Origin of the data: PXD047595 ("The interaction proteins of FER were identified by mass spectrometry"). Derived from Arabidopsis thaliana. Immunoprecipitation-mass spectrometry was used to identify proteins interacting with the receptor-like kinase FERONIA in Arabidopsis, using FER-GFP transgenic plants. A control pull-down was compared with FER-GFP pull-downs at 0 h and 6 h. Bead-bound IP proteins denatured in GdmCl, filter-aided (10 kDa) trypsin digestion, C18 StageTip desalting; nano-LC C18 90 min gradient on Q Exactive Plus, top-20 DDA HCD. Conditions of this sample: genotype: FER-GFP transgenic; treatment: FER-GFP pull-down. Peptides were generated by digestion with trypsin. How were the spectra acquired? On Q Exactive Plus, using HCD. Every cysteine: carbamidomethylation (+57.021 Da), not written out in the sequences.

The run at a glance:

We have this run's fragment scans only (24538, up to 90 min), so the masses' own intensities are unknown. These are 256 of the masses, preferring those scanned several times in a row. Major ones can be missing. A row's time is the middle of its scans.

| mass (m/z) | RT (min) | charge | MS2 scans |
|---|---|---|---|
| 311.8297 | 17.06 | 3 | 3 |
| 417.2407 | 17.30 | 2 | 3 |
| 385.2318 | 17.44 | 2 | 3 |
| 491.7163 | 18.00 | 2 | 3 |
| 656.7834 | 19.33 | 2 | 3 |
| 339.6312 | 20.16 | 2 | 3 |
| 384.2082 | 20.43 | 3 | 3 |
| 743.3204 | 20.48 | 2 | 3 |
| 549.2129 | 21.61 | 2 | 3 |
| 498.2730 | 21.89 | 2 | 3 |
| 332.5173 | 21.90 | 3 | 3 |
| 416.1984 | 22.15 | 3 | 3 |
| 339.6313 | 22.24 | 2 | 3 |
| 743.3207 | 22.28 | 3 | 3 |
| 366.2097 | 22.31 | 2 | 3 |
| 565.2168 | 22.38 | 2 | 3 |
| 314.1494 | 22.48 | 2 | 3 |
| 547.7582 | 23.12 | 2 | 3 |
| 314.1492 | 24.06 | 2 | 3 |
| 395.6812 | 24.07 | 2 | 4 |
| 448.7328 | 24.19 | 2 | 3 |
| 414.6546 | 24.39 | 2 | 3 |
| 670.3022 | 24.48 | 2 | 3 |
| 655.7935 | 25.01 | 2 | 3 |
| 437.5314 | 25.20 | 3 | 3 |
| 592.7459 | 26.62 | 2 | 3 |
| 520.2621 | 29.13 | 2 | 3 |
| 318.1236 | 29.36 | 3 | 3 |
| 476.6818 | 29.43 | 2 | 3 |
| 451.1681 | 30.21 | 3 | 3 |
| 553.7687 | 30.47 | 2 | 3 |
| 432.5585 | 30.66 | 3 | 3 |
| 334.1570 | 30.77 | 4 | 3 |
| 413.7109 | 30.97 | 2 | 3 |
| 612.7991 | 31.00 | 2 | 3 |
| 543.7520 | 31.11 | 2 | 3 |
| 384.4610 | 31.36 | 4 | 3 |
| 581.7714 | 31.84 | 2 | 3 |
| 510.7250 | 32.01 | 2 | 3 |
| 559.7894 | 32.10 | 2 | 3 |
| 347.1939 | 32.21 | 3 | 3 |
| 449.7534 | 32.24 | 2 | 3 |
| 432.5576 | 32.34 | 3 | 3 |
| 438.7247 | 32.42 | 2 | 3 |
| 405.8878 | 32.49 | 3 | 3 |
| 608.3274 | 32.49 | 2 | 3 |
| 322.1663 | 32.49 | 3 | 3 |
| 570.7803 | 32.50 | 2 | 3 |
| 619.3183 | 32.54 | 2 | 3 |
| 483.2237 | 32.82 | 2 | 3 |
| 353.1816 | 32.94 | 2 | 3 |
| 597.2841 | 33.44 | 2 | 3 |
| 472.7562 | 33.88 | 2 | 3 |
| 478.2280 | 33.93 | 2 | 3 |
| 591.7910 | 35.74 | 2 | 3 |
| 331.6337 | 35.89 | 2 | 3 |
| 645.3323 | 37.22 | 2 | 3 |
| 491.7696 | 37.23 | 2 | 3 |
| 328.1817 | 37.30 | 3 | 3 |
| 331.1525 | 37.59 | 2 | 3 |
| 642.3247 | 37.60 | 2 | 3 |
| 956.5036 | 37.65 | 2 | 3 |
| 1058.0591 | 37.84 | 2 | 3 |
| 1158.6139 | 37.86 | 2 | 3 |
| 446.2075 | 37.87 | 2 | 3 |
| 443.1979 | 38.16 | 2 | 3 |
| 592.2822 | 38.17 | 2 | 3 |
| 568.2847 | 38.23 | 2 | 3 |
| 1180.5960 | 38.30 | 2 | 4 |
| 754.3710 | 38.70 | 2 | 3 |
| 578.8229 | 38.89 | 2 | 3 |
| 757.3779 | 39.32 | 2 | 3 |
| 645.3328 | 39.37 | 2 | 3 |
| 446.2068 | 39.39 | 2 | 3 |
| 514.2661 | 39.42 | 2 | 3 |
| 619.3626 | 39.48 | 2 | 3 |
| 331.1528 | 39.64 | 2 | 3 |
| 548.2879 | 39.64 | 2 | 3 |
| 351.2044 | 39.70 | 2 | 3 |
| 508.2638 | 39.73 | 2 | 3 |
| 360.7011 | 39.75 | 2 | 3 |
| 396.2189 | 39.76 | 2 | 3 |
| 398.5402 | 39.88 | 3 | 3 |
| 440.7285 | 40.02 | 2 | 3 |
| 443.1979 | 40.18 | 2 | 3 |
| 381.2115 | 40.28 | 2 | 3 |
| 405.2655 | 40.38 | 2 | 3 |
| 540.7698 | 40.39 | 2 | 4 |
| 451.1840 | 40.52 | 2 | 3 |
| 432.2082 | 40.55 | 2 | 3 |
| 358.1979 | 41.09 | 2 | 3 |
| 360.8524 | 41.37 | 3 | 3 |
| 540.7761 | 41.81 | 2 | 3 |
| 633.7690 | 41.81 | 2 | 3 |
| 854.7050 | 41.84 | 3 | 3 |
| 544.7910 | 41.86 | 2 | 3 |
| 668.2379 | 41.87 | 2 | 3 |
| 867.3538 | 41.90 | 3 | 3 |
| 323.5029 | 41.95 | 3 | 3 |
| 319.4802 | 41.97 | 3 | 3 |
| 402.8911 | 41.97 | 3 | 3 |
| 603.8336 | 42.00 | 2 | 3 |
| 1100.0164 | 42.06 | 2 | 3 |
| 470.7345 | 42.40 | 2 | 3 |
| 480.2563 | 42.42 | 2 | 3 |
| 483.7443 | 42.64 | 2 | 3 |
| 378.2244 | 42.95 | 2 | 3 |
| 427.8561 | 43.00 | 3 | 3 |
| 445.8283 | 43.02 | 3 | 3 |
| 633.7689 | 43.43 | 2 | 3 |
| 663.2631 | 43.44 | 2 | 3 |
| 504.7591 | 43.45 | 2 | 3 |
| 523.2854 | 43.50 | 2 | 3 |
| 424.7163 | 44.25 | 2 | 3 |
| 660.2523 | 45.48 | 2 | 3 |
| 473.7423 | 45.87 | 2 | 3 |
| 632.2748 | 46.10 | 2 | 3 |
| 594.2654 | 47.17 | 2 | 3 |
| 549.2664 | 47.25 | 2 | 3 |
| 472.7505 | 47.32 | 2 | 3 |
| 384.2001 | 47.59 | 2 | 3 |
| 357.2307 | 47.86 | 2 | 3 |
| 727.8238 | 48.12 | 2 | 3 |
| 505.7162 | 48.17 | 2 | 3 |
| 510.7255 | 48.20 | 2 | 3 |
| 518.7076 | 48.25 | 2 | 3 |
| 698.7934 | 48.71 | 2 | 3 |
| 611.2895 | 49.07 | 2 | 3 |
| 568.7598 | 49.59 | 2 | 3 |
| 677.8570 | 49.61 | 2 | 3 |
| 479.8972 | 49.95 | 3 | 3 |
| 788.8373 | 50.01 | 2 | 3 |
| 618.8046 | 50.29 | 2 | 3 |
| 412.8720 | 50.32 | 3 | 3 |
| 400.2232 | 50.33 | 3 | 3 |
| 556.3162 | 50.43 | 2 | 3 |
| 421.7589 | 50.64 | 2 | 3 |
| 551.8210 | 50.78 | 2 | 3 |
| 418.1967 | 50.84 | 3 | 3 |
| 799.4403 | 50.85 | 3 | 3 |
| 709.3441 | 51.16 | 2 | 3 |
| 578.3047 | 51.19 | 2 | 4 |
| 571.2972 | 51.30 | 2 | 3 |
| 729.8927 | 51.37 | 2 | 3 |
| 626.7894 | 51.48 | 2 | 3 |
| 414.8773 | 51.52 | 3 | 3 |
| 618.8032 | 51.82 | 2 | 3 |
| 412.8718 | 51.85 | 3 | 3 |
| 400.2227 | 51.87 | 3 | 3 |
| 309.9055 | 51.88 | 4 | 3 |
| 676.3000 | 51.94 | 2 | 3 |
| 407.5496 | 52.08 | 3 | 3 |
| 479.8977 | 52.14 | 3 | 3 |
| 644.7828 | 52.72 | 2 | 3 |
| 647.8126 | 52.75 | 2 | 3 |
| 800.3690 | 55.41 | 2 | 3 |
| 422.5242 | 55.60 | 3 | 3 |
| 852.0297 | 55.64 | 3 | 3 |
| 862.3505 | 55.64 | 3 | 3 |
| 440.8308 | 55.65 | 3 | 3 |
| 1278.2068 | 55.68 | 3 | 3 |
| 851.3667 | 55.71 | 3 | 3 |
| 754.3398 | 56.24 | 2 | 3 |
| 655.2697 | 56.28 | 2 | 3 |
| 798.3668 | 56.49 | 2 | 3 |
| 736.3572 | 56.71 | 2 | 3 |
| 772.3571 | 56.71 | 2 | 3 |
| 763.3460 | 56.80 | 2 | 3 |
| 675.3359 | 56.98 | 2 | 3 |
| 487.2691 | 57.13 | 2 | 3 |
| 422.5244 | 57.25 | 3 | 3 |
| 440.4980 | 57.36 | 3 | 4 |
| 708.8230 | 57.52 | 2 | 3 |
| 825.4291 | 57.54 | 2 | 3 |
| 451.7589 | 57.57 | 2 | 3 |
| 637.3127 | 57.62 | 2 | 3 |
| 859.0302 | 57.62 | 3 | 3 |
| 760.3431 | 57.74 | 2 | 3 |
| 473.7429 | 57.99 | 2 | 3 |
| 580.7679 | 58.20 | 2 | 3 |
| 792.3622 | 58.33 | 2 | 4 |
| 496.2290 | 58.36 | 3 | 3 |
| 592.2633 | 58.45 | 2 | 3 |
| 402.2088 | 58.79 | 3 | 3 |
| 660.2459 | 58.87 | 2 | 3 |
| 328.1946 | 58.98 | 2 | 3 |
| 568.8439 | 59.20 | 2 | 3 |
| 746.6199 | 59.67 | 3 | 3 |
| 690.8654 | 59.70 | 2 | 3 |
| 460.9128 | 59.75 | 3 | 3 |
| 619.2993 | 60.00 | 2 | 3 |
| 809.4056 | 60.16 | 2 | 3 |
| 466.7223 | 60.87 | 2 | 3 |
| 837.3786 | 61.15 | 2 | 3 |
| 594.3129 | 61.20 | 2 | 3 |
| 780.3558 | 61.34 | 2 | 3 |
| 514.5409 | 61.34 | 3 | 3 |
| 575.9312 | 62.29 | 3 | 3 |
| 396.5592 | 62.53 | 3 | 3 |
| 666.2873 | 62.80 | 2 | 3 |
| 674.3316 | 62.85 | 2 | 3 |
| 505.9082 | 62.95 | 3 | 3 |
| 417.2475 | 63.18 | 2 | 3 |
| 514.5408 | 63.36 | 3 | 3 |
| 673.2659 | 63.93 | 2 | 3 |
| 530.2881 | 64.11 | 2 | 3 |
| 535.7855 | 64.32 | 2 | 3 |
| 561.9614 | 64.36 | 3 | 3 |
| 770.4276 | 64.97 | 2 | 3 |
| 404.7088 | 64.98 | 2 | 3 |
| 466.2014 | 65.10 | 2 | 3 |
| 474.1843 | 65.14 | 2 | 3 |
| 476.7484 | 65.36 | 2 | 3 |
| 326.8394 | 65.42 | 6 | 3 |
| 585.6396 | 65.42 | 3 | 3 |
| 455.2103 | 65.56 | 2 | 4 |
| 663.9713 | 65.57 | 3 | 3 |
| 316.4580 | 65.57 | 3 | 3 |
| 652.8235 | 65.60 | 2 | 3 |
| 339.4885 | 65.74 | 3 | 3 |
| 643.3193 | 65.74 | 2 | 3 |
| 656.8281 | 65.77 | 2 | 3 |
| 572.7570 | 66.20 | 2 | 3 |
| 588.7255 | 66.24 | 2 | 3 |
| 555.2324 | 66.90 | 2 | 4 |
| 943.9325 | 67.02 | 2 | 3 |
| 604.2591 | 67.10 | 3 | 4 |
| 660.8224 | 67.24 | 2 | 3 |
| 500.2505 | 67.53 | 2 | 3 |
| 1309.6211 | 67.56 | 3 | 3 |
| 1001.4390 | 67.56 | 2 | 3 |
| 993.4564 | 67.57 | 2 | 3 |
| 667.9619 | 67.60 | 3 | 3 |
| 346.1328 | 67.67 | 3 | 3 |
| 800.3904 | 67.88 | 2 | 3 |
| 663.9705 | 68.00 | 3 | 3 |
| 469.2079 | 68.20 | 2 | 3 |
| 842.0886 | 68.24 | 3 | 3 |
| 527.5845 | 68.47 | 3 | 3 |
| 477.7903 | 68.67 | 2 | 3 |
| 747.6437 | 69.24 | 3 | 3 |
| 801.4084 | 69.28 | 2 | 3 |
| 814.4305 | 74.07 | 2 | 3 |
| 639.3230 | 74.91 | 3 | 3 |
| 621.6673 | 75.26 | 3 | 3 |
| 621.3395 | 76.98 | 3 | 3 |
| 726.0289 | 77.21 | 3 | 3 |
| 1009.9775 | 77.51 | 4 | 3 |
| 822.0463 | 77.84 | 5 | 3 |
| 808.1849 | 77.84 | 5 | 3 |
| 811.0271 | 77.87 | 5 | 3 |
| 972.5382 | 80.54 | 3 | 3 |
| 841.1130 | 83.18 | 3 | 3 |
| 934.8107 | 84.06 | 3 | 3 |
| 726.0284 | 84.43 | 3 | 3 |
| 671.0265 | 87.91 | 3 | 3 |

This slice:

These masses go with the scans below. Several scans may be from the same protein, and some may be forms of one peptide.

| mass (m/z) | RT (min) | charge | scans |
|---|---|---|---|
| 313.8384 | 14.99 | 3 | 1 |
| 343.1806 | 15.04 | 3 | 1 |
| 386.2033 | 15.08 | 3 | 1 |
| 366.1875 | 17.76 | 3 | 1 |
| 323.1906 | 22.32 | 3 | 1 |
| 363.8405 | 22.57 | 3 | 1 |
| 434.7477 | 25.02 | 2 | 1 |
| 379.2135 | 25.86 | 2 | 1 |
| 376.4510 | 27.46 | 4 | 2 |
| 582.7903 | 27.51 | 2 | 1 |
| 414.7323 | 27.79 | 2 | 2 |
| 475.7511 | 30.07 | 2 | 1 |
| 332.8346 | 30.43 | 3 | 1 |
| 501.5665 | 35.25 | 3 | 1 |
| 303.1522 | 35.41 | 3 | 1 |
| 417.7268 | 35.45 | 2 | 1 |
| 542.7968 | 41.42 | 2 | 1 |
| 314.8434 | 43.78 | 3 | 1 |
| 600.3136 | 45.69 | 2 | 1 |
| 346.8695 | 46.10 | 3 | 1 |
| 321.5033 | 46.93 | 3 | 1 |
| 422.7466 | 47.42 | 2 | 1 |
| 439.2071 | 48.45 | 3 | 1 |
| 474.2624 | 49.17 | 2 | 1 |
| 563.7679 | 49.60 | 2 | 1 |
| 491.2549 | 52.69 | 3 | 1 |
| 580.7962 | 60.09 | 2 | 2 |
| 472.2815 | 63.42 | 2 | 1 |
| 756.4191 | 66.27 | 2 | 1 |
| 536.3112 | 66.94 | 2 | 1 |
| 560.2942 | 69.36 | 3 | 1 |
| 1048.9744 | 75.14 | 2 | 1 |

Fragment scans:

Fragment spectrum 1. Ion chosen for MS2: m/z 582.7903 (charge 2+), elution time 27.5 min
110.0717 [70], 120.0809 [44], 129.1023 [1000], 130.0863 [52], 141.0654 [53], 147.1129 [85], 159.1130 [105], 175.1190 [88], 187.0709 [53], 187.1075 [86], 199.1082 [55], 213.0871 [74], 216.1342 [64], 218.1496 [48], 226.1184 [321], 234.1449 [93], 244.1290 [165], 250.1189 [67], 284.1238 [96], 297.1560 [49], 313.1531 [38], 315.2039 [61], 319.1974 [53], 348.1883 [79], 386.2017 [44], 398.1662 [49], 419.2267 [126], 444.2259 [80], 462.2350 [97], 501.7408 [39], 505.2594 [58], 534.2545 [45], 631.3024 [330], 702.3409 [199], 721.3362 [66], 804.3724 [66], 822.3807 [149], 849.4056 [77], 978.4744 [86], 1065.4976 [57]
Explained peaks: 129.10 [y1-18], 130.09 [y1-17], 147.11 [y1], 159.11 [a2], 187.11 [b2], 216.13 [a3], 218.15 [y2], 226.12 [b3-18], 244.13 [b3], 319.20 [y3], 505.26 [y5], 721.34 [y7], 804.37 [y8-18], 822.38 [y8], 978.47 [y10], 1065.50 [y11]
Plausible peptides:
1. VSGVTSEGETAK, 99%
From: Guanosine nucleotide diphosphate dissociation inhibitor 1 (GDI1, Q96254)

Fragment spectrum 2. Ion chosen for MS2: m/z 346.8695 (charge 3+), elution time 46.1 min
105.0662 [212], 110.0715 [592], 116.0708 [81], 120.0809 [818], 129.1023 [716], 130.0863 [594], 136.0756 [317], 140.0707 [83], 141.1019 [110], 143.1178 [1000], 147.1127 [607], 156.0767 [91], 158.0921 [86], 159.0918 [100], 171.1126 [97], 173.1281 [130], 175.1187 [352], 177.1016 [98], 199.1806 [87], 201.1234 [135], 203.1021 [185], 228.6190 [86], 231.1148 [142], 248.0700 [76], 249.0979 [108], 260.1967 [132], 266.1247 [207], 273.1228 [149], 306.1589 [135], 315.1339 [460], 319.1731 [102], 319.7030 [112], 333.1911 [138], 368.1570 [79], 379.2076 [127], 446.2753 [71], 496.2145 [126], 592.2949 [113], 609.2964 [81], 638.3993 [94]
Explained peaks: 110.07 [imm H], 129.10 [y1-18], 130.09 [y1-17], 143.12 [a2], 147.11 [y1], 171.11 [b2], 260.20 [y2], 319.70 [y5^2], 368.16 [internal-TEH], 379.21 [internal-HQL], 496.21 [internal-TEHQ], 638.40 [y5]
Plausible peptides:
1. GLTEHQLLK, 98%
From: Small ribosomal subunit protein uS4c (rps4, P56799)

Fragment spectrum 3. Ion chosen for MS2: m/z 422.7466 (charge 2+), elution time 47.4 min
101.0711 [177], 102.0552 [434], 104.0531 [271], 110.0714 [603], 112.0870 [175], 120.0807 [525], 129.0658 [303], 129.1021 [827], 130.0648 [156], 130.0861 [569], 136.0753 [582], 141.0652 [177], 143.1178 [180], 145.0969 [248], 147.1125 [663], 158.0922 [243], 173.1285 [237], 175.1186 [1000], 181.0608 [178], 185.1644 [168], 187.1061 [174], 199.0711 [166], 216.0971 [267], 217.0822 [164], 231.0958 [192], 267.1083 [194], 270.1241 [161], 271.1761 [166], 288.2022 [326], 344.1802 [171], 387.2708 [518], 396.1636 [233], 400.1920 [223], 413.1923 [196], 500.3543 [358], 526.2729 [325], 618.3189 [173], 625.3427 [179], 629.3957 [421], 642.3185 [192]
Explained peaks: 102.06 [imm E], 112.09 [imm R-17], 158.09 [y1-17], 175.12 [y1], 199.07 [b2-17], 216.10 [b2], 271.18 [y2-17], 288.20 [y2], 387.27 [y3], 500.35 [y4], 629.40 [y5]
Plausible peptides:
1. TNELVIR, 95%
From: Glucose-6-phosphate 1-dehydrogenase 2, chloroplastic (G6PD2, Q9FY99) (or a close relative)

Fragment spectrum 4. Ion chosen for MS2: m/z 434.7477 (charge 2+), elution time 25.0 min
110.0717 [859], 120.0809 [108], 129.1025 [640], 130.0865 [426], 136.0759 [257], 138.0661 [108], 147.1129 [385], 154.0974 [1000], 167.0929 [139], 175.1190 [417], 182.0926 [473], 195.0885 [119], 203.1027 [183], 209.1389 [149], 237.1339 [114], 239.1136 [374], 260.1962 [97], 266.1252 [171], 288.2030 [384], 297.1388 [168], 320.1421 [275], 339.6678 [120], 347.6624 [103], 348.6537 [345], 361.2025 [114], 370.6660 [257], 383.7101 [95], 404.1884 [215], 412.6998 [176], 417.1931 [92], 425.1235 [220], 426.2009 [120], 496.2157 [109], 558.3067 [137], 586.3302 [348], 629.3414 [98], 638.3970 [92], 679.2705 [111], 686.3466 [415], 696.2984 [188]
Relative to scan 2, the neutral mass is about 170.11 Da lighter. Recurring here: that scan's y1, y2 and y5.
Explained peaks: 110.07 [imm H], 129.10 [y1-18], 130.09 [y1-17], 147.11 [y1], 203.10 [a2], 260.20 [y2], 496.22 [b4], 638.40 [y5]
Plausible peptides:
1. TEHQLLK, 75%
From: Small ribosomal subunit protein uS4c (rps4, P56799), if the peptide is right

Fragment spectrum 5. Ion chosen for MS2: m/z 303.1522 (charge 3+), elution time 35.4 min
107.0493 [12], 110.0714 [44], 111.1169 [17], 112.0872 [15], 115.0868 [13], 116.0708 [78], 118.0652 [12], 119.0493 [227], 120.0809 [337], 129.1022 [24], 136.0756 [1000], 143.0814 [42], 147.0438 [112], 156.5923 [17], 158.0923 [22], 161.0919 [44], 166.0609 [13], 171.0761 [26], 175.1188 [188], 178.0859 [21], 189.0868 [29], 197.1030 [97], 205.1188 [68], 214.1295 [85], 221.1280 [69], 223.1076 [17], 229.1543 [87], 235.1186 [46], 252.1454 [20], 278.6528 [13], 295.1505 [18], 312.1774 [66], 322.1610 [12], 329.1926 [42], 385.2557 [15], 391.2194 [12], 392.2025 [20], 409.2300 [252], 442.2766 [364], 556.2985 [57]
Explained peaks: 110.07 [imm H], 112.09 [imm R-17], 120.08 [imm F], 136.08 [imm Y], 156.59 [y2^2], 158.09 [y1-17], 161.09 [internal-ST-28], 171.08 [internal-ST-18], 175.12 [y1], 189.09 [internal-ST], 205.12 [y3^2], 223.11 [a2], 235.12 [internal-PH], 278.65 [y4^2], 295.15 [y2-17], 312.18 [y2], 391.22 [y3-18], 392.20 [y3-17], 409.23 [y3], 556.30 [y4]
Plausible peptides:
1. YSTFPHR, 98%
From: Small ribosomal subunit protein uS5c (rps5, P93014)

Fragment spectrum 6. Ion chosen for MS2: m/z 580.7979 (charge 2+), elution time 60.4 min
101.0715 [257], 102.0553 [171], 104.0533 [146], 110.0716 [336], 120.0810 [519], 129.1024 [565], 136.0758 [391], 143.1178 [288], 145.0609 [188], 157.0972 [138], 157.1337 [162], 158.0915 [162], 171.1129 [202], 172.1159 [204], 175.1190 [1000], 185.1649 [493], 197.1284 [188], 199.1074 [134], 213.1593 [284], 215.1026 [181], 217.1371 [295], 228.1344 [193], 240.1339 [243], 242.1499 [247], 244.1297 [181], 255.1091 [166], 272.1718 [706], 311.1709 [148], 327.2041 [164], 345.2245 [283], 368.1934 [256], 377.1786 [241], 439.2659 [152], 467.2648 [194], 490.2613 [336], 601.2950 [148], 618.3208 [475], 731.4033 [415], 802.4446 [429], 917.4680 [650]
Explained peaks: 101.07 [imm Q], 145.06 [b2], 158.09 [y1-17], 175.12 [y1], 244.13 [b3], 377.18 [y3], 490.26 [y4], 601.30 [y5-17], 618.32 [y5], 731.40 [y6], 802.44 [y7], 917.47 [y8]
Plausible peptides:
1. SGVDALQISDR, 99%
From: ABC transporter F family member 1 (ABCF1, Q9FJH6)

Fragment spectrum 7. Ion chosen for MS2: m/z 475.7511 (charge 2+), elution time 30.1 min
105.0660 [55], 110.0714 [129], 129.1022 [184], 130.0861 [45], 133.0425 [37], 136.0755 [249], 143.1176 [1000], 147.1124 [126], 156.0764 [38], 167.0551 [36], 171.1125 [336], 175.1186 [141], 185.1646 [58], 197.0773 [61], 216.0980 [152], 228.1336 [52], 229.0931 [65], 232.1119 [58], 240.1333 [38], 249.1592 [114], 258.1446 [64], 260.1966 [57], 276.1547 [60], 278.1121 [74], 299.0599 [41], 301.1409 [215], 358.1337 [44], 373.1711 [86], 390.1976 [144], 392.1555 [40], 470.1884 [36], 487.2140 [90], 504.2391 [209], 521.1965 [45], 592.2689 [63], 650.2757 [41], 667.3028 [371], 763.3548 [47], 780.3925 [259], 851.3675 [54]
Explained peaks: 129.10 [y1-18], 130.09 [y1-17], 136.08 [imm Y], 143.12 [a2], 147.11 [y1], 171.11 [b2], 229.09 [internal-NN], 258.14 [y2-18], 276.15 [y2], 278.11 [internal-YN], 358.13 [internal-NNE], 373.17 [y3-17], 390.20 [y3], 392.16 [internal-YNN], 487.21 [y4-17], 504.24 [y4], 521.20 [internal-YNNE], 650.28 [y5-17], 667.30 [y5], 763.35 [y6-17], 780.39 [y6]
Plausible peptides:
1. AVIYNNEK, 99%
From: Aquaporin PIP2-7 (PIP2-7, P93004) (or a close relative)

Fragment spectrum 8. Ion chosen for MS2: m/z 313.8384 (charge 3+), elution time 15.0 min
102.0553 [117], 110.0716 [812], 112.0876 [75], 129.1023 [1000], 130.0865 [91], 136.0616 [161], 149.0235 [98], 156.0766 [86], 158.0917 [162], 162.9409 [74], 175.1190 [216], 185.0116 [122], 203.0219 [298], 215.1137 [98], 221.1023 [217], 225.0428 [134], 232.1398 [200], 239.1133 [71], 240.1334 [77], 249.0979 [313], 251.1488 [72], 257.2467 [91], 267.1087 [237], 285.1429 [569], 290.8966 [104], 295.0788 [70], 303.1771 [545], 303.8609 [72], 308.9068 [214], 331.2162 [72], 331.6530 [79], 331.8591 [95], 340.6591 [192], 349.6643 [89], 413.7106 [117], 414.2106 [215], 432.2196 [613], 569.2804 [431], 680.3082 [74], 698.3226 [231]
Explained peaks: 102.06 [imm E], 110.07 [imm H], 112.09 [imm R-17], 158.09 [y1-17], 175.12 [y1], 215.11 [y2-17], 232.14 [y2], 239.11 [internal-EH-28], 249.10 [internal-EH-18], 267.11 [internal-EH], 285.14 [y5^2], 303.18 [y3], 340.66 [y6-18^2], 349.66 [y6^2], 413.71 [y7^2], 414.21 [y4-18], 432.22 [y4], 569.28 [y5], 680.31 [y6-18], 698.32 [y6]
Plausible peptides:
1. LKEHEAGR, 99%
From: Glucose-6-phosphate 1-dehydrogenase 2, chloroplastic (G6PD2, Q9FY99)

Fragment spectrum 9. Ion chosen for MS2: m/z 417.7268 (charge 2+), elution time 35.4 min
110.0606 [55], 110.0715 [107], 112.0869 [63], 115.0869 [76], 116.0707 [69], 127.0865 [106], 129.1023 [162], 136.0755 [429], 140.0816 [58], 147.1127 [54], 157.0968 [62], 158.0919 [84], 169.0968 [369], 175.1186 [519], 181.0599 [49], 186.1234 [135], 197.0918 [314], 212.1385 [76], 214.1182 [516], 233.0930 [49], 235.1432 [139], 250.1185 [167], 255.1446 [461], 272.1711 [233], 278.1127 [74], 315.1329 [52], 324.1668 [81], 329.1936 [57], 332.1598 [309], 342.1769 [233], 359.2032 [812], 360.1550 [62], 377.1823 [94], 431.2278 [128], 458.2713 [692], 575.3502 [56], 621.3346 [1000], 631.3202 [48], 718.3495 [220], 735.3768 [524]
Explained peaks: 112.09 [imm R-17], 136.08 [imm Y], 158.09 [y1-17], 175.12 [y1], 186.12 [a2], 197.09 [b2-17], 214.12 [b2], 250.12 [internal-NY-28], 255.14 [y2-17], 272.17 [y2], 278.11 [internal-NY], 342.18 [y3-17], 359.20 [y3], 360.16 [b3-17], 377.18 [b3], 458.27 [y4], 621.33 [y5], 718.35 [y6-17], 735.38 [y6]
Plausible peptides:
1. VNYVSPR, 99%
From: Photosystem II CP43 reaction center protein (psbC, P56778)

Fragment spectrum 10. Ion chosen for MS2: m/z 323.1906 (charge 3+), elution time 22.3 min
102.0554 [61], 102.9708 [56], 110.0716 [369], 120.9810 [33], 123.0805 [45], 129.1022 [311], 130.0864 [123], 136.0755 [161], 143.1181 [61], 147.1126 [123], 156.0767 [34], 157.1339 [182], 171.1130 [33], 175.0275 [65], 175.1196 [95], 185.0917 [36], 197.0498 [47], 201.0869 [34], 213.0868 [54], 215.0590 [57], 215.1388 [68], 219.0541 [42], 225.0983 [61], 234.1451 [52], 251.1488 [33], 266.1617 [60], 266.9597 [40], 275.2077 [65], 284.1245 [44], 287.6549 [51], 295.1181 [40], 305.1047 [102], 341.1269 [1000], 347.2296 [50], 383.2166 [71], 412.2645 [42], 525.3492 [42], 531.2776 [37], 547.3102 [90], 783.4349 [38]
Explained peaks: 102.06 [imm E], 110.07 [imm H], 129.10 [y1-18], 130.09 [y1-17], 147.11 [y1], 157.13 [a2], 275.21 [y2], 383.22 [y6-18^2], 412.26 [y3], 525.35 [y4], 783.43 [y6]
Plausible peptides:
1. ALEELHKK, 99%
From: N-terminal acetyltransferase A complex auxiliary subunit NAA15 (NAA15, Q8VZM1)

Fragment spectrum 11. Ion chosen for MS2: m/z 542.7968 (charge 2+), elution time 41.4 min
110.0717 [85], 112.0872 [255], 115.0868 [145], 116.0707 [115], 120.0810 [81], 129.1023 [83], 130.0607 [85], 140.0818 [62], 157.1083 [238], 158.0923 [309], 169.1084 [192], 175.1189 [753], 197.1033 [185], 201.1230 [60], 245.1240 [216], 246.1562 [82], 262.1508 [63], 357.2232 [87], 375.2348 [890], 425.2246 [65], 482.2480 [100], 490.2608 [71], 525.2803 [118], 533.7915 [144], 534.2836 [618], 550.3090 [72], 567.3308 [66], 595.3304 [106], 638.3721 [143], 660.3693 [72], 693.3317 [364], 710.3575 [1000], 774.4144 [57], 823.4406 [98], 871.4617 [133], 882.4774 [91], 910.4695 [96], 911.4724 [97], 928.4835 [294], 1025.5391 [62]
Explained peaks: 112.09 [imm R-17], 157.11 [y1-18], 158.09 [y1-17], 175.12 [y1], 197.10 [b2-17], 201.12 [internal-LS], 245.12 [y2-17], 262.15 [y2], 357.22 [y3-18], 375.23 [y3], 425.22 [b4], 482.25 [b5], 490.26 [y4], 533.79 [parent-18^2], 534.28 [parent-17^2], 595.33 [b6], 660.37 [y6], 693.33 [b7-17], 710.36 [b7], 774.41 [y7], 823.44 [b8], 871.46 [y8], 882.48 [a9], 910.47 [b9], 911.47 [b9 M+1], 928.48 [y9]
Plausible peptides:
1. RGPNGLDLSR, 99%
From: Photosystem II CP43 reaction center protein (psbC, P56778)

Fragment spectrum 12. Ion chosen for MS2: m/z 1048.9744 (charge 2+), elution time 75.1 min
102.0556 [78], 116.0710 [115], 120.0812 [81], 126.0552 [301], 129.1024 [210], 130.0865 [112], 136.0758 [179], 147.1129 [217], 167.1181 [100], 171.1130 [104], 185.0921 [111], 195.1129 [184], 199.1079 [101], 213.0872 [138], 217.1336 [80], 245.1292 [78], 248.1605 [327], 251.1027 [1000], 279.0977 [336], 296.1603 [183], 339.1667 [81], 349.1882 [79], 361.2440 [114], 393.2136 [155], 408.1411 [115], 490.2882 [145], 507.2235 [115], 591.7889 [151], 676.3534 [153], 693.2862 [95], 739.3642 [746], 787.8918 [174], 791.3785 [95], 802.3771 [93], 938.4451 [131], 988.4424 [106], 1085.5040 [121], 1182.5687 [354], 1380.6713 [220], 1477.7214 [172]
Explained peaks: 102.06 [imm E], 120.08 [imm F], 129.10 [y1-18], 130.09 [y1-17], 136.08 [imm Y], 147.11 [y1], 167.12 [internal-PP-28], 171.11 [internal-PT-28], 185.09 [internal-DP-28], 195.11 [internal-PP], 199.11 [internal-PT], 213.09 [internal-DP], 217.13 [internal-PF-28], 245.13 [internal-PF], 248.16 [y2], 251.10 [a2], 279.10 [b2], 296.16 [internal-PPT], 361.24 [y3], 393.21 [internal-PPPT], 408.14 [b3], 490.29 [y4], 507.22 [internal-PFFD], 591.79 [y10^2], 676.35 [y6], 693.29 [internal-PFFDAD], 739.36 [y13^2], 787.89 [y14^2], 791.38 [y7], 938.45 [y8], 1182.57 [y10], 1380.67 [y12], 1477.72 [y13]
Plausible peptides:
1. DYEDPPPTPFFDADELTK, 99%
From: Aquaporin PIP2-2 (PIP2-2, P43287)

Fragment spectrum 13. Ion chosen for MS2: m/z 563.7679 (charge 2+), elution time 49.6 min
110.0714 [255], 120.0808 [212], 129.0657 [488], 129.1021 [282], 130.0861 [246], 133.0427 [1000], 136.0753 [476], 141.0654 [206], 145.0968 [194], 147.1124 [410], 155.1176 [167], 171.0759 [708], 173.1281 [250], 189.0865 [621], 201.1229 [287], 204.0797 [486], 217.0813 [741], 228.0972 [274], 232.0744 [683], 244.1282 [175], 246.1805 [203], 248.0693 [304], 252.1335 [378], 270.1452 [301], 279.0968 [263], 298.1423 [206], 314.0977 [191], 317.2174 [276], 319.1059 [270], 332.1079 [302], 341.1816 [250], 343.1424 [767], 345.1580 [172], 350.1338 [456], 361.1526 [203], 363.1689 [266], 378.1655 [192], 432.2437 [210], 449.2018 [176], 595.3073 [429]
Explained peaks: 129.10 [y1-18], 130.09 [y1-17], 136.08 [imm Y], 147.11 [y1], 189.09 [a2], 217.08 [b2], 246.18 [y2], 314.10 [b3-18], 317.22 [y3], 332.11 [b3], 350.13 [internal-YDA], 378.17 [internal-VYD], 432.24 [y4], 449.20 [internal-VYDA], 595.31 [y5]
Plausible peptides:
1. TDDTVYDAVK, 99%
From: chorismate mutase (AT9943_LOCUS18837, A0A7G2FDR8)

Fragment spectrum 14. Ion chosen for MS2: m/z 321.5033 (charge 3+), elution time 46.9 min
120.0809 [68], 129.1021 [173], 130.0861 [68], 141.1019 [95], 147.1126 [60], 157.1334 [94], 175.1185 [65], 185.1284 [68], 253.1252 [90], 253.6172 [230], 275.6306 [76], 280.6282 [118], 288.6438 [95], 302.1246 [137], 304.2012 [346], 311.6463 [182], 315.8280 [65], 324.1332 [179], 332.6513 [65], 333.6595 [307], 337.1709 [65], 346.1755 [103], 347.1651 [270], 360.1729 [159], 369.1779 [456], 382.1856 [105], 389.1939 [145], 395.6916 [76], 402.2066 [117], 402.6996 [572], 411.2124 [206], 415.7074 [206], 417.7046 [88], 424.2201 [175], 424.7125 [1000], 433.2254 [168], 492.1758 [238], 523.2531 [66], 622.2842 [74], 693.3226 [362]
Explained peaks: 129.10 [y1-18], 130.09 [y1-17], 147.11 [y1], 253.13 [b5^2], 302.12 [b6-17^2], 315.83 [parent-17^3], 333.66 [y6^2], 360.17 [y7-18^2], 369.18 [y7^2], 417.70 [y8^2]
Plausible peptides:
1. KPAADDPVK and a sodium ion in place of a proton (+21.982 Da), position not fixed by the fragments, 90%
From: chorismate mutase (AT9943_LOCUS18837, A0A7G2FDR8)

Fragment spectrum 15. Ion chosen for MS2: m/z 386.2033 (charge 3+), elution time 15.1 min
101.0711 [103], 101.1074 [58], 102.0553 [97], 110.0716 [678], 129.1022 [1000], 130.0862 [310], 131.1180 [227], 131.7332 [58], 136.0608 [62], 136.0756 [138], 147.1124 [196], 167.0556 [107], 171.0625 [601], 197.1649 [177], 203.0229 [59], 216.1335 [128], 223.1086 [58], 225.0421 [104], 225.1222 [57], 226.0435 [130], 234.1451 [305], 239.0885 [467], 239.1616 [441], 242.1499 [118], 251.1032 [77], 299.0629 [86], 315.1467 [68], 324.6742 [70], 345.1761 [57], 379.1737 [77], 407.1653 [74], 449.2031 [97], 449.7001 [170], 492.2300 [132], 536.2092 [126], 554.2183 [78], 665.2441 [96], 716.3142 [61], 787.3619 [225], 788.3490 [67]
Explained peaks: 101.07 [imm Q], 101.11 [a1], 102.06 [imm E], 110.07 [imm H], 129.10 [y1-18], 130.09 [y1-17], 147.11 [y1], 216.13 [y2-18], 234.15 [y2], 315.15 [y5^2], 324.67 [b6-17^2], 345.18 [y3-18], 449.20 [y8-18^2], 449.70 [y8-17^2], 492.23 [y4], 716.31 [y6], 787.36 [y7]
Plausible peptides:
1. KLQASHEESK, 99%
From: Syntaxin-132 (SYP132, Q8VZU2)

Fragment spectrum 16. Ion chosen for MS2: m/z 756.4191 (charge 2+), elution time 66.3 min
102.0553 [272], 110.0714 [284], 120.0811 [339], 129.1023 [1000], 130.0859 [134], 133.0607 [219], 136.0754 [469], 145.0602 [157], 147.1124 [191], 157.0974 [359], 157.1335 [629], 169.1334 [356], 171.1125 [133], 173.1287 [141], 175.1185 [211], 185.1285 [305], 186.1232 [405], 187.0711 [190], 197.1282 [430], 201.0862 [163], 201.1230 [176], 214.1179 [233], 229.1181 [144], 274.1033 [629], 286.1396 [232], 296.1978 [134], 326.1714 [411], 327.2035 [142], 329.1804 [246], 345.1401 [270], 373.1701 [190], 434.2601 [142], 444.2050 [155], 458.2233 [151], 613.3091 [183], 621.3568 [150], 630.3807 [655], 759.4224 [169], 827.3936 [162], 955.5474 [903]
Explained peaks: 102.06 [imm E], 129.10 [y1-18], 130.09 [y1-17], 147.11 [y1], 157.13 [a2], 185.13 [b2], 274.10 [internal-SGE], 286.14 [internal-GEV], 296.20 [internal-VPV], 326.17 [internal-EVP], 329.18 [b4], 373.17 [internal-SGEV], 434.26 [y4], 458.22 [b5], 621.36 [internal-PVEPVV], 630.38 [y6], 759.42 [y7], 955.55 [y9]
Plausible peptides:
1. AISGEVPVEPVVSTK, 99%
From: Pre-mRNA-processing factor 19 homolog 2 (PRP19B, O22785)

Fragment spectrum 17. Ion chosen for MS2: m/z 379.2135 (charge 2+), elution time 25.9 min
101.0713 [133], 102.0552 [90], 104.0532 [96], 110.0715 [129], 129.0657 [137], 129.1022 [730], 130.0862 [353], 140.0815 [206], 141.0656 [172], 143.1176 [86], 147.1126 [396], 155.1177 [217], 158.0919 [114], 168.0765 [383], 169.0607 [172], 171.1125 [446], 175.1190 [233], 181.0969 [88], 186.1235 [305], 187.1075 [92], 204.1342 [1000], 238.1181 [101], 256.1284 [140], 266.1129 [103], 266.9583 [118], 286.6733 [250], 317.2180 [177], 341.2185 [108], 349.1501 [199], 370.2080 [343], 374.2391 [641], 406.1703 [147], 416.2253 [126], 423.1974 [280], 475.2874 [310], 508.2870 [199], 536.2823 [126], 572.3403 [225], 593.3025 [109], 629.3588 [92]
Explained peaks: 101.07 [a1], 129.10 [y1-18], 130.09 [y1-17], 143.12 [internal-GL-28], 147.11 [y1], 158.09 [a2], 168.08 [b2-18], 169.06 [b2-17], 171.11 [internal-GL], 186.12 [y2-18], 187.11 [y2-17], 204.13 [y2], 238.12 [internal-GPT-18], 256.13 [internal-GPT], 266.11 [b3-17], 286.67 [y6^2], 317.22 [y3], 370.21 [parent-18^2], 374.24 [y4], 423.20 [b5-18], 475.29 [y5], 536.28 [b6-18], 572.34 [y6], 593.30 [b7-18], 629.36 [y7]
Plausible peptides:
1. QGPTGLGK, 99%
From: Photosystem II CP43 reaction center protein (psbC, P56778)

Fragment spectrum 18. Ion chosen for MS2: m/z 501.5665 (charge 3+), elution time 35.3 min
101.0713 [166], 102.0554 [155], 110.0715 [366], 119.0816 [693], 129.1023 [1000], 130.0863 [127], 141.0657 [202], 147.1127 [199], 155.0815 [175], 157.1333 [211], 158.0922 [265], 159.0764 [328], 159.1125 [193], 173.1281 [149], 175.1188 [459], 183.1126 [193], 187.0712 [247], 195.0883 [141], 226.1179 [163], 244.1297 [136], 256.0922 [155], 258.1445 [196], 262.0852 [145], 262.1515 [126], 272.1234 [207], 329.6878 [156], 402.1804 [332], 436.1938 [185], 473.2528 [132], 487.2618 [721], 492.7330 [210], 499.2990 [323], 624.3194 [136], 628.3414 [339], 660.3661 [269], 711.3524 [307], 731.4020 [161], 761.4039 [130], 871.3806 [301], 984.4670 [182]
Explained peaks: 101.07 [imm Q], 110.07 [imm H], 158.09 [y1-17], 175.12 [y1], 258.14 [internal-TGV], 262.09 [b2], 262.15 [y2], 436.19 [y7^2], 487.26 [y4], 492.73 [y8^2], 624.32 [y5], 711.35 [y6], 871.38 [y7], 984.47 [y8]
Plausible peptides:
1. TCTGVLCSHPQSR, 99%
From: ABC transporter F family member 1 (ABCF1, Q9FJH6)

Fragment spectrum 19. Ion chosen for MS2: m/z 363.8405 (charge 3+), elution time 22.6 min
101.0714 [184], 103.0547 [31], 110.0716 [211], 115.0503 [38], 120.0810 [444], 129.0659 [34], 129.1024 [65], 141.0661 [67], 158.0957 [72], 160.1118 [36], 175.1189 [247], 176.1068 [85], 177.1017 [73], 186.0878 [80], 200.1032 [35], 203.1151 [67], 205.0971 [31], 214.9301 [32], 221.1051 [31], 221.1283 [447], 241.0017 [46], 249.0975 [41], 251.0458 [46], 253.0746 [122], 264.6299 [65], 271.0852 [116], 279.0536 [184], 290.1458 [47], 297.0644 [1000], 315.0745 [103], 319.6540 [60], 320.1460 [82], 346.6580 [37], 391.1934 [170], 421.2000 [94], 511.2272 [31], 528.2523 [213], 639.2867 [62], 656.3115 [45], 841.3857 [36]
Explained peaks: 101.07 [imm Q], 110.07 [imm H], 115.05 [internal-GG], 120.08 [imm F], 129.07 [internal-GA], 175.12 [y1], 177.10 [internal-FG-28], 186.09 [internal-GGA], 200.10 [internal-AQ], 205.10 [internal-FG], 221.13 [a2], 264.63 [y4^2], 290.15 [y2], 319.65 [y5-18^2], 320.15 [y5-17^2], 391.19 [y3], 421.20 [y8^2], 511.23 [y4-17], 528.25 [y4], 639.29 [y5-17], 656.31 [y5], 841.39 [y8]
Plausible peptides:
1. TFGGAQHTDR, 99%
From: Probable 2-oxoacid dependent dioxygenase (GSL-OH, Q9SKK4)

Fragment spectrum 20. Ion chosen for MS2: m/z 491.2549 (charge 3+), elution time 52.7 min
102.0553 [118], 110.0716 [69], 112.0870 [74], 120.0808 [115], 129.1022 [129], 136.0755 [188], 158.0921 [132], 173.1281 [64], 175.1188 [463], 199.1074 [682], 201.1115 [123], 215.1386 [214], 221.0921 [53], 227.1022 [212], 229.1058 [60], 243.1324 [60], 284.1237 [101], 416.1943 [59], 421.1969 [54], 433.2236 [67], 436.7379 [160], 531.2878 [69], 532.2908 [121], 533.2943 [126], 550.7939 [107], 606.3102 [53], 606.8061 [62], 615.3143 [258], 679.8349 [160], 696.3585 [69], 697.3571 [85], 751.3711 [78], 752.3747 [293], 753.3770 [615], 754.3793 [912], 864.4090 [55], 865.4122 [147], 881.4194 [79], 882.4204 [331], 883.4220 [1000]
Explained peaks: 102.06 [imm E], 112.09 [imm R-17], 158.09 [y1-17], 175.12 [y1], 215.14 [a2], 243.13 [b2], 436.74 [y7^2], 550.79 [y9^2], 606.31 [y10-18^2], 606.81 [y10-17^2], 615.31 [y10^2], 679.83 [y11^2]
Plausible peptides:
1. LEELDRENLANR, 90%
From: Syntaxin-132 (SYP132, Q8VZU2)

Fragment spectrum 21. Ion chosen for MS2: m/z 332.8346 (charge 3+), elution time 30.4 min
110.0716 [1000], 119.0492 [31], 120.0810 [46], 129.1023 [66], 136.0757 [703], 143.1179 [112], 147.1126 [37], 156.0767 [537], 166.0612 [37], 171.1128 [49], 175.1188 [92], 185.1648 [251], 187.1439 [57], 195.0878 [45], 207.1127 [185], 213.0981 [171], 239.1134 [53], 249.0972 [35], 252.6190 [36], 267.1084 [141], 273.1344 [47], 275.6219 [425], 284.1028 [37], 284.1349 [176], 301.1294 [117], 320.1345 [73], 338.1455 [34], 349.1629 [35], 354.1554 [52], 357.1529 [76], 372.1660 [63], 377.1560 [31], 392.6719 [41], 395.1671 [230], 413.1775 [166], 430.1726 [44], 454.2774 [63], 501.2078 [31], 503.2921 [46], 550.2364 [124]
Explained peaks: 110.07 [imm H], 136.08 [imm Y], 143.12 [internal-VA-28], 156.08 [y1], 171.11 [internal-VA], 185.16 [a2], 195.09 [y2-18], 213.10 [y2], 239.11 [internal-HE-28], 249.10 [internal-HE-18], 267.11 [internal-HE], 273.13 [internal-YH-28], 275.62 [y5^2], 284.13 [y3], 301.13 [internal-YH], 320.13 [internal-HEA-18], 338.15 [internal-HEA], 357.15 [y6^2], 372.17 [internal-AYH], 392.67 [y7^2], 395.17 [y4-18], 413.18 [y4], 430.17 [internal-YHE], 501.21 [internal-AYHE], 550.24 [y5]
Plausible peptides:
1. LVAYHEAGH, 99%
From: ATP-dependent zinc metalloprotease FTSH 5, chloroplastic (FTSH5, Q9FH02) (or a close relative)

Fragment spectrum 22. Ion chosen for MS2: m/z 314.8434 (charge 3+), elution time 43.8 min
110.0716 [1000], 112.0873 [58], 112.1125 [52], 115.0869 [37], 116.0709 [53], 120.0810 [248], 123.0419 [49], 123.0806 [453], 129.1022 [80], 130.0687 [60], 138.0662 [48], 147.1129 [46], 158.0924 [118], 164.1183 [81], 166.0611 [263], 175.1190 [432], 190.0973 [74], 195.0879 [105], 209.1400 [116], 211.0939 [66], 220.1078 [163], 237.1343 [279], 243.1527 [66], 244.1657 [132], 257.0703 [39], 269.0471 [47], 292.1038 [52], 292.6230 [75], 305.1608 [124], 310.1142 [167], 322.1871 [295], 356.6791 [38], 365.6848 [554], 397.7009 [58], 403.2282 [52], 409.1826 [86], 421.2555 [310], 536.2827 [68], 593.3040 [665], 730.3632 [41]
Explained peaks: 110.07 [imm H], 112.09 [imm R-17], 120.08 [imm F], 158.09 [y1-17], 175.12 [y1], 195.09 [internal-HG], 209.14 [internal-VH-28], 237.13 [internal-VH], 305.16 [y2-17], 310.11 [internal-HGD], 322.19 [y2], 356.68 [y6-18^2], 365.68 [y6^2], 409.18 [internal-VHGD], 421.26 [y3], 536.28 [y4], 593.30 [y5], 730.36 [y6]
Plausible peptides:
1. LVHGDVFR, 99%
From: chorismate mutase (AT9943_LOCUS18837, A0A7G2FDR8) (or a close relative)

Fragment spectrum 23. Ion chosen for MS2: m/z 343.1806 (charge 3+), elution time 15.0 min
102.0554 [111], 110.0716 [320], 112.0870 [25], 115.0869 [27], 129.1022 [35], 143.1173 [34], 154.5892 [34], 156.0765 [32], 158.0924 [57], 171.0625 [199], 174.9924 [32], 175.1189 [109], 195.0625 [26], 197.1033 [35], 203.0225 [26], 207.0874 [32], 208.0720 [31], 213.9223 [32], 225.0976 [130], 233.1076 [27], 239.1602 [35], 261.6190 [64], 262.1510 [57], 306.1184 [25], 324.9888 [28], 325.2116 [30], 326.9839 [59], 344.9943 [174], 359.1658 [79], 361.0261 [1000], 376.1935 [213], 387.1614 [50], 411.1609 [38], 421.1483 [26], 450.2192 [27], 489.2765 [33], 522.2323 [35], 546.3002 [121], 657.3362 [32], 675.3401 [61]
Explained peaks: 102.06 [imm E], 110.07 [imm H], 112.09 [imm R-17], 158.09 [y1-17], 175.12 [y1], 233.11 [b4-17^2], 261.62 [b5-17^2], 262.15 [y2], 359.17 [y3-17], 376.19 [y3], 411.16 [internal-SHEG], 450.22 [y8^2], 489.28 [y4], 522.23 [b5-17], 546.30 [y5], 657.34 [y6-18], 675.34 [y6]
Plausible peptides:
1. KSHEGINSR, 99%
From: Large ribosomal subunit protein eL30y (RPL30B, Q8VZ19) (or a close relative)

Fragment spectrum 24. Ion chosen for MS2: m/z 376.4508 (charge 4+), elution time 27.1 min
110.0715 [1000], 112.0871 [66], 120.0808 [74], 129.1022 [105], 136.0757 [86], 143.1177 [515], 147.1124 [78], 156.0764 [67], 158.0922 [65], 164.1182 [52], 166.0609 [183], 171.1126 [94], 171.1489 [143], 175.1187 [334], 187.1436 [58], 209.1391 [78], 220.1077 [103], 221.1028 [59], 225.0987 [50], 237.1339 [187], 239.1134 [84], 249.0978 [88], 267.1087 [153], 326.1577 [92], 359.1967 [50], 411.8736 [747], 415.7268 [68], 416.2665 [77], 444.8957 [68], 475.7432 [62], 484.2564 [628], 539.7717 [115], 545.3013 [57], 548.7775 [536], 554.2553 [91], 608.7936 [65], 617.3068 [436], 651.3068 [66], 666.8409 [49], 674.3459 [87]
Explained peaks: 110.07 [imm H], 112.09 [imm R-17], 143.12 [a2], 158.09 [y1-17], 171.11 [b2], 175.12 [y1], 209.14 [internal-VH-28], 237.13 [internal-VH], 239.11 [internal-HE-28], 249.10 [internal-HE-18], 267.11 [internal-HE], 411.87 [y9^3], 415.73 [y6^2], 444.90 [y10^3], 475.74 [y7-17^2], 484.26 [y7^2], 539.77 [y8-18^2], 545.30 [y4], 548.78 [y8^2], 608.79 [y9-17^2], 617.31 [y9^2], 666.84 [y10^2], 674.35 [y5]
Plausible peptides:
1. AVVHEHREELQR, 99%
From: chorismate mutase (AT9943_LOCUS18837, A0A7G2FDR8)

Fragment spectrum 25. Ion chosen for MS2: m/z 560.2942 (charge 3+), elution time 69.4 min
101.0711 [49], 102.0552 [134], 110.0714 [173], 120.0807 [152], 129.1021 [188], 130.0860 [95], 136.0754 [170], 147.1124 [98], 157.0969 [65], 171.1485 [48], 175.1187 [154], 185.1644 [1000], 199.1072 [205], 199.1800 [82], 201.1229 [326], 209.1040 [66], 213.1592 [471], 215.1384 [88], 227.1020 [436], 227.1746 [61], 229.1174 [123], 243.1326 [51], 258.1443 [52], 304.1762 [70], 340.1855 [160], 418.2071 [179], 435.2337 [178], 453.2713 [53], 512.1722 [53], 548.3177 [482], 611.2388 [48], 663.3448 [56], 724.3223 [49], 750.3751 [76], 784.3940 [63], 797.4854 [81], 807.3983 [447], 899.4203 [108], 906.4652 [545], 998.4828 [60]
Explained peaks: 101.07 [imm Q], 102.06 [imm E], 110.07 [imm H], 129.10 [y1-18], 130.09 [y1-17], 147.11 [y1], 201.12 [a2], 229.12 [b2], 258.14 [y2-17], 784.39 [y7], 899.42 [y8], 998.48 [y9]
Plausible peptides:
1. VEPEILVDGSHDIQK, 90%
From: Fructose-bisphosphate aldolase 8, cytosolic (FBA8, Q9LF98) (or a close relative)

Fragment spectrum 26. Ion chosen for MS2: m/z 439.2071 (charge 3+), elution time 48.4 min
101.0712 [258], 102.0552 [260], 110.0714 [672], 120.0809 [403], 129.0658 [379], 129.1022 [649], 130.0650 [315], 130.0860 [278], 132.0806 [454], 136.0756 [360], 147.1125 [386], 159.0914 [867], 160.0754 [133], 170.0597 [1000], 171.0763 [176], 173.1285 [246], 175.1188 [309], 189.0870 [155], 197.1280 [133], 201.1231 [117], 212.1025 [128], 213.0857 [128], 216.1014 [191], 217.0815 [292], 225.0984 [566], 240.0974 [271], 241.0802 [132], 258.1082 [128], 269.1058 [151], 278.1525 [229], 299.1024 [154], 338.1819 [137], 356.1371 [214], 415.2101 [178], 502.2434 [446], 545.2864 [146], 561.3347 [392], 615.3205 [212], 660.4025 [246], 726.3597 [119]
Explained peaks: 101.07 [imm Q], 102.06 [imm E], 110.07 [imm H], 129.10 [y1-18], 130.09 [y1-17], 147.11 [y1], 159.09 [imm W], 278.15 [y2], 338.18 [internal-ISH], 356.14 [internal-SHM], 415.21 [y3], 502.24 [y4], 615.32 [y5], 726.36 [y6-17]
Plausible peptides:
1. WEQEQISHMK, 99%
From: ABC transporter F family member 1 (ABCF1, Q9FJH6)

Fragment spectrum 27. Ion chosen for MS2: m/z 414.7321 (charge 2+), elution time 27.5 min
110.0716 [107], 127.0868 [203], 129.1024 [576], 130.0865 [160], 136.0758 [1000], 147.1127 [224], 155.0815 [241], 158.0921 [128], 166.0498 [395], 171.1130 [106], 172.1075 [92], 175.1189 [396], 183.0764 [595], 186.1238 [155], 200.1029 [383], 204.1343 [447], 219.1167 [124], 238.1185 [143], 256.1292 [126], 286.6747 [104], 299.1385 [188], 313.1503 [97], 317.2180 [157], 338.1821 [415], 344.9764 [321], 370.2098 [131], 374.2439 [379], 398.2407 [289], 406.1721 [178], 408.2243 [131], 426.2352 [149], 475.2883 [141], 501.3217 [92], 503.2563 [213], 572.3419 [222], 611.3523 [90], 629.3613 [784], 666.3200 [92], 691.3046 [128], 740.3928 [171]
Against scan 17, the neutral mass is about 71.04 Da heavier. Recurring here: scan 17's y1, y2, y3, y4, y5, y6, y6^2 and y7.
Explained peaks: 127.09 [internal-GP-28], 129.10 [y1-18], 130.09 [y1-17], 147.11 [y1], 155.08 [internal-GP], 171.11 [internal-GL], 172.11 [a2], 183.08 [b2-17], 186.12 [y2-18], 200.10 [b2], 204.13 [y2], 238.12 [internal-GPT-18], 256.13 [internal-GPT], 286.67 [y6^2], 313.15 [internal-GPTG], 317.22 [y3], 370.21 [y8-18^2], 374.24 [y4], 426.24 [internal-PTGLG], 475.29 [y5], 572.34 [y6], 611.35 [y7-18], 629.36 [y7], 740.39 [y8-17]
Plausible peptides:
1. AQGPTGLGK, 99%
From: Photosystem II CP43 reaction center protein (psbC, P56778)

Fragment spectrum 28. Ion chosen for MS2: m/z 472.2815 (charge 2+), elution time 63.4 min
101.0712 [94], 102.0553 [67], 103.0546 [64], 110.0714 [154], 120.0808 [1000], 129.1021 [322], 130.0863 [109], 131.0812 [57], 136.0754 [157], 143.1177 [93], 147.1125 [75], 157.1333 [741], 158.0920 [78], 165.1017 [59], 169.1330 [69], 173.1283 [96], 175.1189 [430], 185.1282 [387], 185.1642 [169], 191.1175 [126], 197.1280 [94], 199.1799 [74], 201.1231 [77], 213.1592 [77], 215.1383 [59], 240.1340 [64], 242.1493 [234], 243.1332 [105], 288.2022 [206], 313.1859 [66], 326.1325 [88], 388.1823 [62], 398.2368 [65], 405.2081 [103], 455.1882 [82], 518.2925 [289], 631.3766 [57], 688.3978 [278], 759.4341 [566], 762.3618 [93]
Explained peaks: 102.06 [imm E], 157.13 [a2], 158.09 [y1-17], 175.12 [y1], 185.13 [b2], 197.13 [internal-IT-18], 215.14 [internal-IT], 242.15 [internal-LAG], 313.19 [b4], 388.18 [y3-17], 405.21 [y3], 518.29 [y4], 631.38 [y5], 688.40 [y6], 759.43 [y7]
Plausible peptides:
1. ALAGIITER, 99%
From: chorismate mutase (AT9943_LOCUS18837, A0A7G2FDR8)

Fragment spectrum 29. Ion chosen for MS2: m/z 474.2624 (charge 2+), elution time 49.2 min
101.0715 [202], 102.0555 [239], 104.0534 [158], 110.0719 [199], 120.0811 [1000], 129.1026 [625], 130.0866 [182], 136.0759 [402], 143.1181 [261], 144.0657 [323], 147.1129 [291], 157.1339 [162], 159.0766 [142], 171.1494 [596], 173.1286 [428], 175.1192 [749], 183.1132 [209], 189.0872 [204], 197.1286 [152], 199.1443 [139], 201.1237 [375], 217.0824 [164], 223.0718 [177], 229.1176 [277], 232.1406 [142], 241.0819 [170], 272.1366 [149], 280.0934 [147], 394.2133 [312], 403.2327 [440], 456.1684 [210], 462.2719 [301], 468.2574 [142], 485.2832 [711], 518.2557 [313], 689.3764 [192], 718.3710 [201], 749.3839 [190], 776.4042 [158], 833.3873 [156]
Explained peaks: 102.06 [imm E], 120.08 [imm F], 129.10 [y1-18], 130.09 [y1-17], 147.11 [y1], 171.15 [a2], 199.14 [b2], 201.12 [y2-17], 462.27 [y4], 749.38 [y7]
Plausible peptides:
1. VVEASPFAK, 90%
From: Protein RETICULATA, chloroplastic (RE, B9DFK5)

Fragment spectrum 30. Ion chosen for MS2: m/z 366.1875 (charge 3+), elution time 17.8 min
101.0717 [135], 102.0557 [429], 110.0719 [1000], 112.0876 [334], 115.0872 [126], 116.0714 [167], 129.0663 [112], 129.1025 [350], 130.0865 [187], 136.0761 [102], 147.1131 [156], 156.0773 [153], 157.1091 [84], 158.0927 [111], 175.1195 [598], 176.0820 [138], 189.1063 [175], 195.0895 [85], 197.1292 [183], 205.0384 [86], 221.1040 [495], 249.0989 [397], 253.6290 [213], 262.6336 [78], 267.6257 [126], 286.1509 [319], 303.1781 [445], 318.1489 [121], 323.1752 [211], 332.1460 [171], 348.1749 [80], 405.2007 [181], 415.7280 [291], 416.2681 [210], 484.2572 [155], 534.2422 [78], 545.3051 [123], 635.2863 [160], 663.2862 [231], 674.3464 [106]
Against scan 24, the neutral mass is about 406.23 Da lighter. Recurring here: that scan's y1, y4, y5, y6^2 and y7^2.
Explained peaks: 101.07 [imm Q], 102.06 [a1], 110.07 [imm H], 112.09 [imm R-17], 157.11 [y1-18], 158.09 [y1-17], 175.12 [y1], 249.10 [b2-18], 267.63 [b4-18^2], 286.15 [y2-17], 303.18 [y2], 323.18 [y7^3], 332.15 [b5-18^2], 405.20 [b3-18], 415.73 [y6^2], 484.26 [y7^2], 534.24 [b4-18], 545.31 [y4], 663.29 [b5-18], 674.35 [y5]
Plausible peptides:
1. EHREELQR, 99%
From: chorismate mutase (AT9943_LOCUS18837, A0A7G2FDR8)

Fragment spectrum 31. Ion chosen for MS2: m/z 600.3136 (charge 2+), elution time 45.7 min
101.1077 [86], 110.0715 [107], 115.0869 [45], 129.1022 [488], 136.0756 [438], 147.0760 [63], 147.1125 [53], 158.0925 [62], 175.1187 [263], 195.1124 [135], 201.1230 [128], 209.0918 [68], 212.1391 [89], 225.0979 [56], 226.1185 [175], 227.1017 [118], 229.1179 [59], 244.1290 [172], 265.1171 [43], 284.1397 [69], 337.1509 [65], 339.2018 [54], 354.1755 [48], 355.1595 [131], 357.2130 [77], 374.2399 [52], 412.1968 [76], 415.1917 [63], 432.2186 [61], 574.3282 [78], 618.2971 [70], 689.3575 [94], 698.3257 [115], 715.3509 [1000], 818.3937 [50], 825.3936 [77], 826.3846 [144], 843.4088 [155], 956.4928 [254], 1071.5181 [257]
Explained peaks: 101.11 [a1], 158.09 [y1-17], 175.12 [y1], 201.12 [internal-DI-28], 226.12 [b2-18], 227.10 [b2-17], 229.12 [internal-DI], 244.13 [b2], 284.14 [internal-PW], 339.20 [b3-18], 357.21 [b3], 412.20 [internal-QPW], 415.19 [y3-17], 432.22 [y3], 618.30 [y4], 698.33 [y5-17], 715.35 [y5], 825.39 [y6-18], 826.38 [y6-17], 843.41 [y6], 956.49 [y7], 1071.52 [y8]
Plausible peptides:
1. KDIQPWQER, 99%
From: Photosystem II CP43 reaction center protein (psbC, P56778)

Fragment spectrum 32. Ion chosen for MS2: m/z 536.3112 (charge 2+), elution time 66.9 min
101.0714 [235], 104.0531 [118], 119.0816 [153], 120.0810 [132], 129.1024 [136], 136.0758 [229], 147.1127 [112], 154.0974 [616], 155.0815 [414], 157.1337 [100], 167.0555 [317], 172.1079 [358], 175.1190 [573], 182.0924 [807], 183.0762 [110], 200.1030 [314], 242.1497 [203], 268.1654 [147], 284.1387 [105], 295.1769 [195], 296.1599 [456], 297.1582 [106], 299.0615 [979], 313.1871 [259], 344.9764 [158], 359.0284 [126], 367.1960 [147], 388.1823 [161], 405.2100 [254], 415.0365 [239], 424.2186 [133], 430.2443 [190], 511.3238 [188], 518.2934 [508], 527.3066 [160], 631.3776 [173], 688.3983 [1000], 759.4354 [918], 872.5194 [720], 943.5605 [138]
Compared with scan 28, this peptide measures about 128.06 Da heavier. Shared peaks include that scan's y1, y3, y4, y5, y6 and y7. Shifted by that mass: that scan's b2 to 313.19 (b3 here).
Explained peaks: 101.07 [a1], 172.11 [a2], 175.12 [y1], 182.09 [b2-18], 183.08 [b2-17], 200.10 [b2], 242.15 [internal-LAG], 295.18 [b3-18], 296.16 [b3-17], 313.19 [b3], 367.20 [b4-17], 388.18 [y3-17], 405.21 [y3], 424.22 [b5-17], 518.29 [y4], 527.31 [parent-18^2], 631.38 [y5], 688.40 [y6], 759.44 [y7], 872.52 [y8], 943.56 [y9]
Plausible peptides:
1. QALAGIITER, 99%
From: chorismate mutase (AT9943_LOCUS18837, A0A7G2FDR8)

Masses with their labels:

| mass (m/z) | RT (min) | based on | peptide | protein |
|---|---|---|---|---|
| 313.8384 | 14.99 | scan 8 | LKEHEAGR | G6PD2 |
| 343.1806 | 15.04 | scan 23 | KSHEGINSR | RPL30B (or a close relative) |
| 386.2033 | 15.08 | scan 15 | KLQASHEESK | SYP132 |
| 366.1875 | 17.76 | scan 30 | EHREELQR | chorismate mutase (A0A7G2FDR8) |
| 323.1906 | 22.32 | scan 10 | ALEELHKK | NAA15 |
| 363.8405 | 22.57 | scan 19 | TFGGAQHTDR | GSL-OH |
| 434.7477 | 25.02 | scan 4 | TEHQLLK (uncertain) | rps4, if the peptide is right |
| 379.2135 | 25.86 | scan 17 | QGPTGLGK | psbC |
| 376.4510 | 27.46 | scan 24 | AVVHEHREELQR | chorismate mutase (A0A7G2FDR8) |
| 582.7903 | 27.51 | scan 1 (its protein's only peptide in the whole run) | VSGVTSEGETAK | GDI1 (rests on one peptide) |
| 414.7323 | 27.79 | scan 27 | AQGPTGLGK | psbC |
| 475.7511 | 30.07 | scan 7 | AVIYNNEK | PIP2-7 (or a close relative) |
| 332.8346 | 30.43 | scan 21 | LVAYHEAGH | FTSH5 (or a close relative) |
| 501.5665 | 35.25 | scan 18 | TCTGVLCSHPQSR | ABCF1 |
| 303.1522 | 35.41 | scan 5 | YSTFPHR | rps5 |
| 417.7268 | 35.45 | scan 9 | VNYVSPR | psbC |
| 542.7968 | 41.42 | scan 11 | RGPNGLDLSR | psbC |
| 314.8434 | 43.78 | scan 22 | LVHGDVFR | chorismate mutase (A0A7G2FDR8) (or a close relative) |
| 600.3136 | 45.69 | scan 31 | KDIQPWQER | psbC |
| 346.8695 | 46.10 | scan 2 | GLTEHQLLK | rps4 |
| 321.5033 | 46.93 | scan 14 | KPAADDPVK + a sodium ion in place of a proton (+21.982 Da) (site open) | chorismate mutase (A0A7G2FDR8) |
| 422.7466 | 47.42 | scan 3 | TNELVIR | G6PD2 (or a close relative) |
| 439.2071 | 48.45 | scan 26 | WEQEQISHMK | ABCF1 |
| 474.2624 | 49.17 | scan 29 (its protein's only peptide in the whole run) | VVEASPFAK | RE (rests on one peptide) |
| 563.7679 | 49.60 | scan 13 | TDDTVYDAVK | chorismate mutase (A0A7G2FDR8) |
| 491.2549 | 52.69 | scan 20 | LEELDRENLANR | SYP132 |
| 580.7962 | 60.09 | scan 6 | SGVDALQISDR | ABCF1 |
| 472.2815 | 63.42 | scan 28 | ALAGIITER | chorismate mutase (A0A7G2FDR8) |
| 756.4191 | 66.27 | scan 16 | AISGEVPVEPVVSTK | PRP19B |
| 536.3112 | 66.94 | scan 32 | QALAGIITER | chorismate mutase (A0A7G2FDR8) |
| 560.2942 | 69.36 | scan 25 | VEPEILVDGSHDIQK | FBA8 (or a close relative) |
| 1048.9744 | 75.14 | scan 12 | DYEDPPPTPFFDADELTK | PIP2-2 |

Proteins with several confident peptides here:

- Scans 3 and 8: 2 peptides of Glucose-6-phosphate 1-dehydrogenase 2, chloroplastic (G6PD2, Q9FY99). These scans cover residues 207-214 and 474-480 of its 596 residues. 1 of the peptides could also come from a close relative.
- Scans 6, 18 and 26: 3 peptides of ABC transporter F family member 1 (ABCF1, Q9FJH6). These scans cover residues 44-67 and 314-323 of its 595 residues.
- Scans 9, 11, 17, 27 and 31: 5 peptides of Photosystem II CP43 reaction center protein (psbC, P56778). These scans cover residues 331-339, 370-379, 382-390 and 417-423 of its 473 residues.
- Scans 13, 14, 22, 24, 28, 30 and 32: 7 peptides of chorismate mutase (AT9943_LOCUS18837, A0A7G2FDR8). These scans cover residues 357-366, 385-394, 466-477, 820-827 and 965-973 of its 1133 residues. 1 of the peptides could also come from a close relative.
- Scans 15 and 20: 2 peptides of Syntaxin-132 (SYP132, Q8VZU2). These scans cover residues 57-66 and 99-110 of its 304 residues.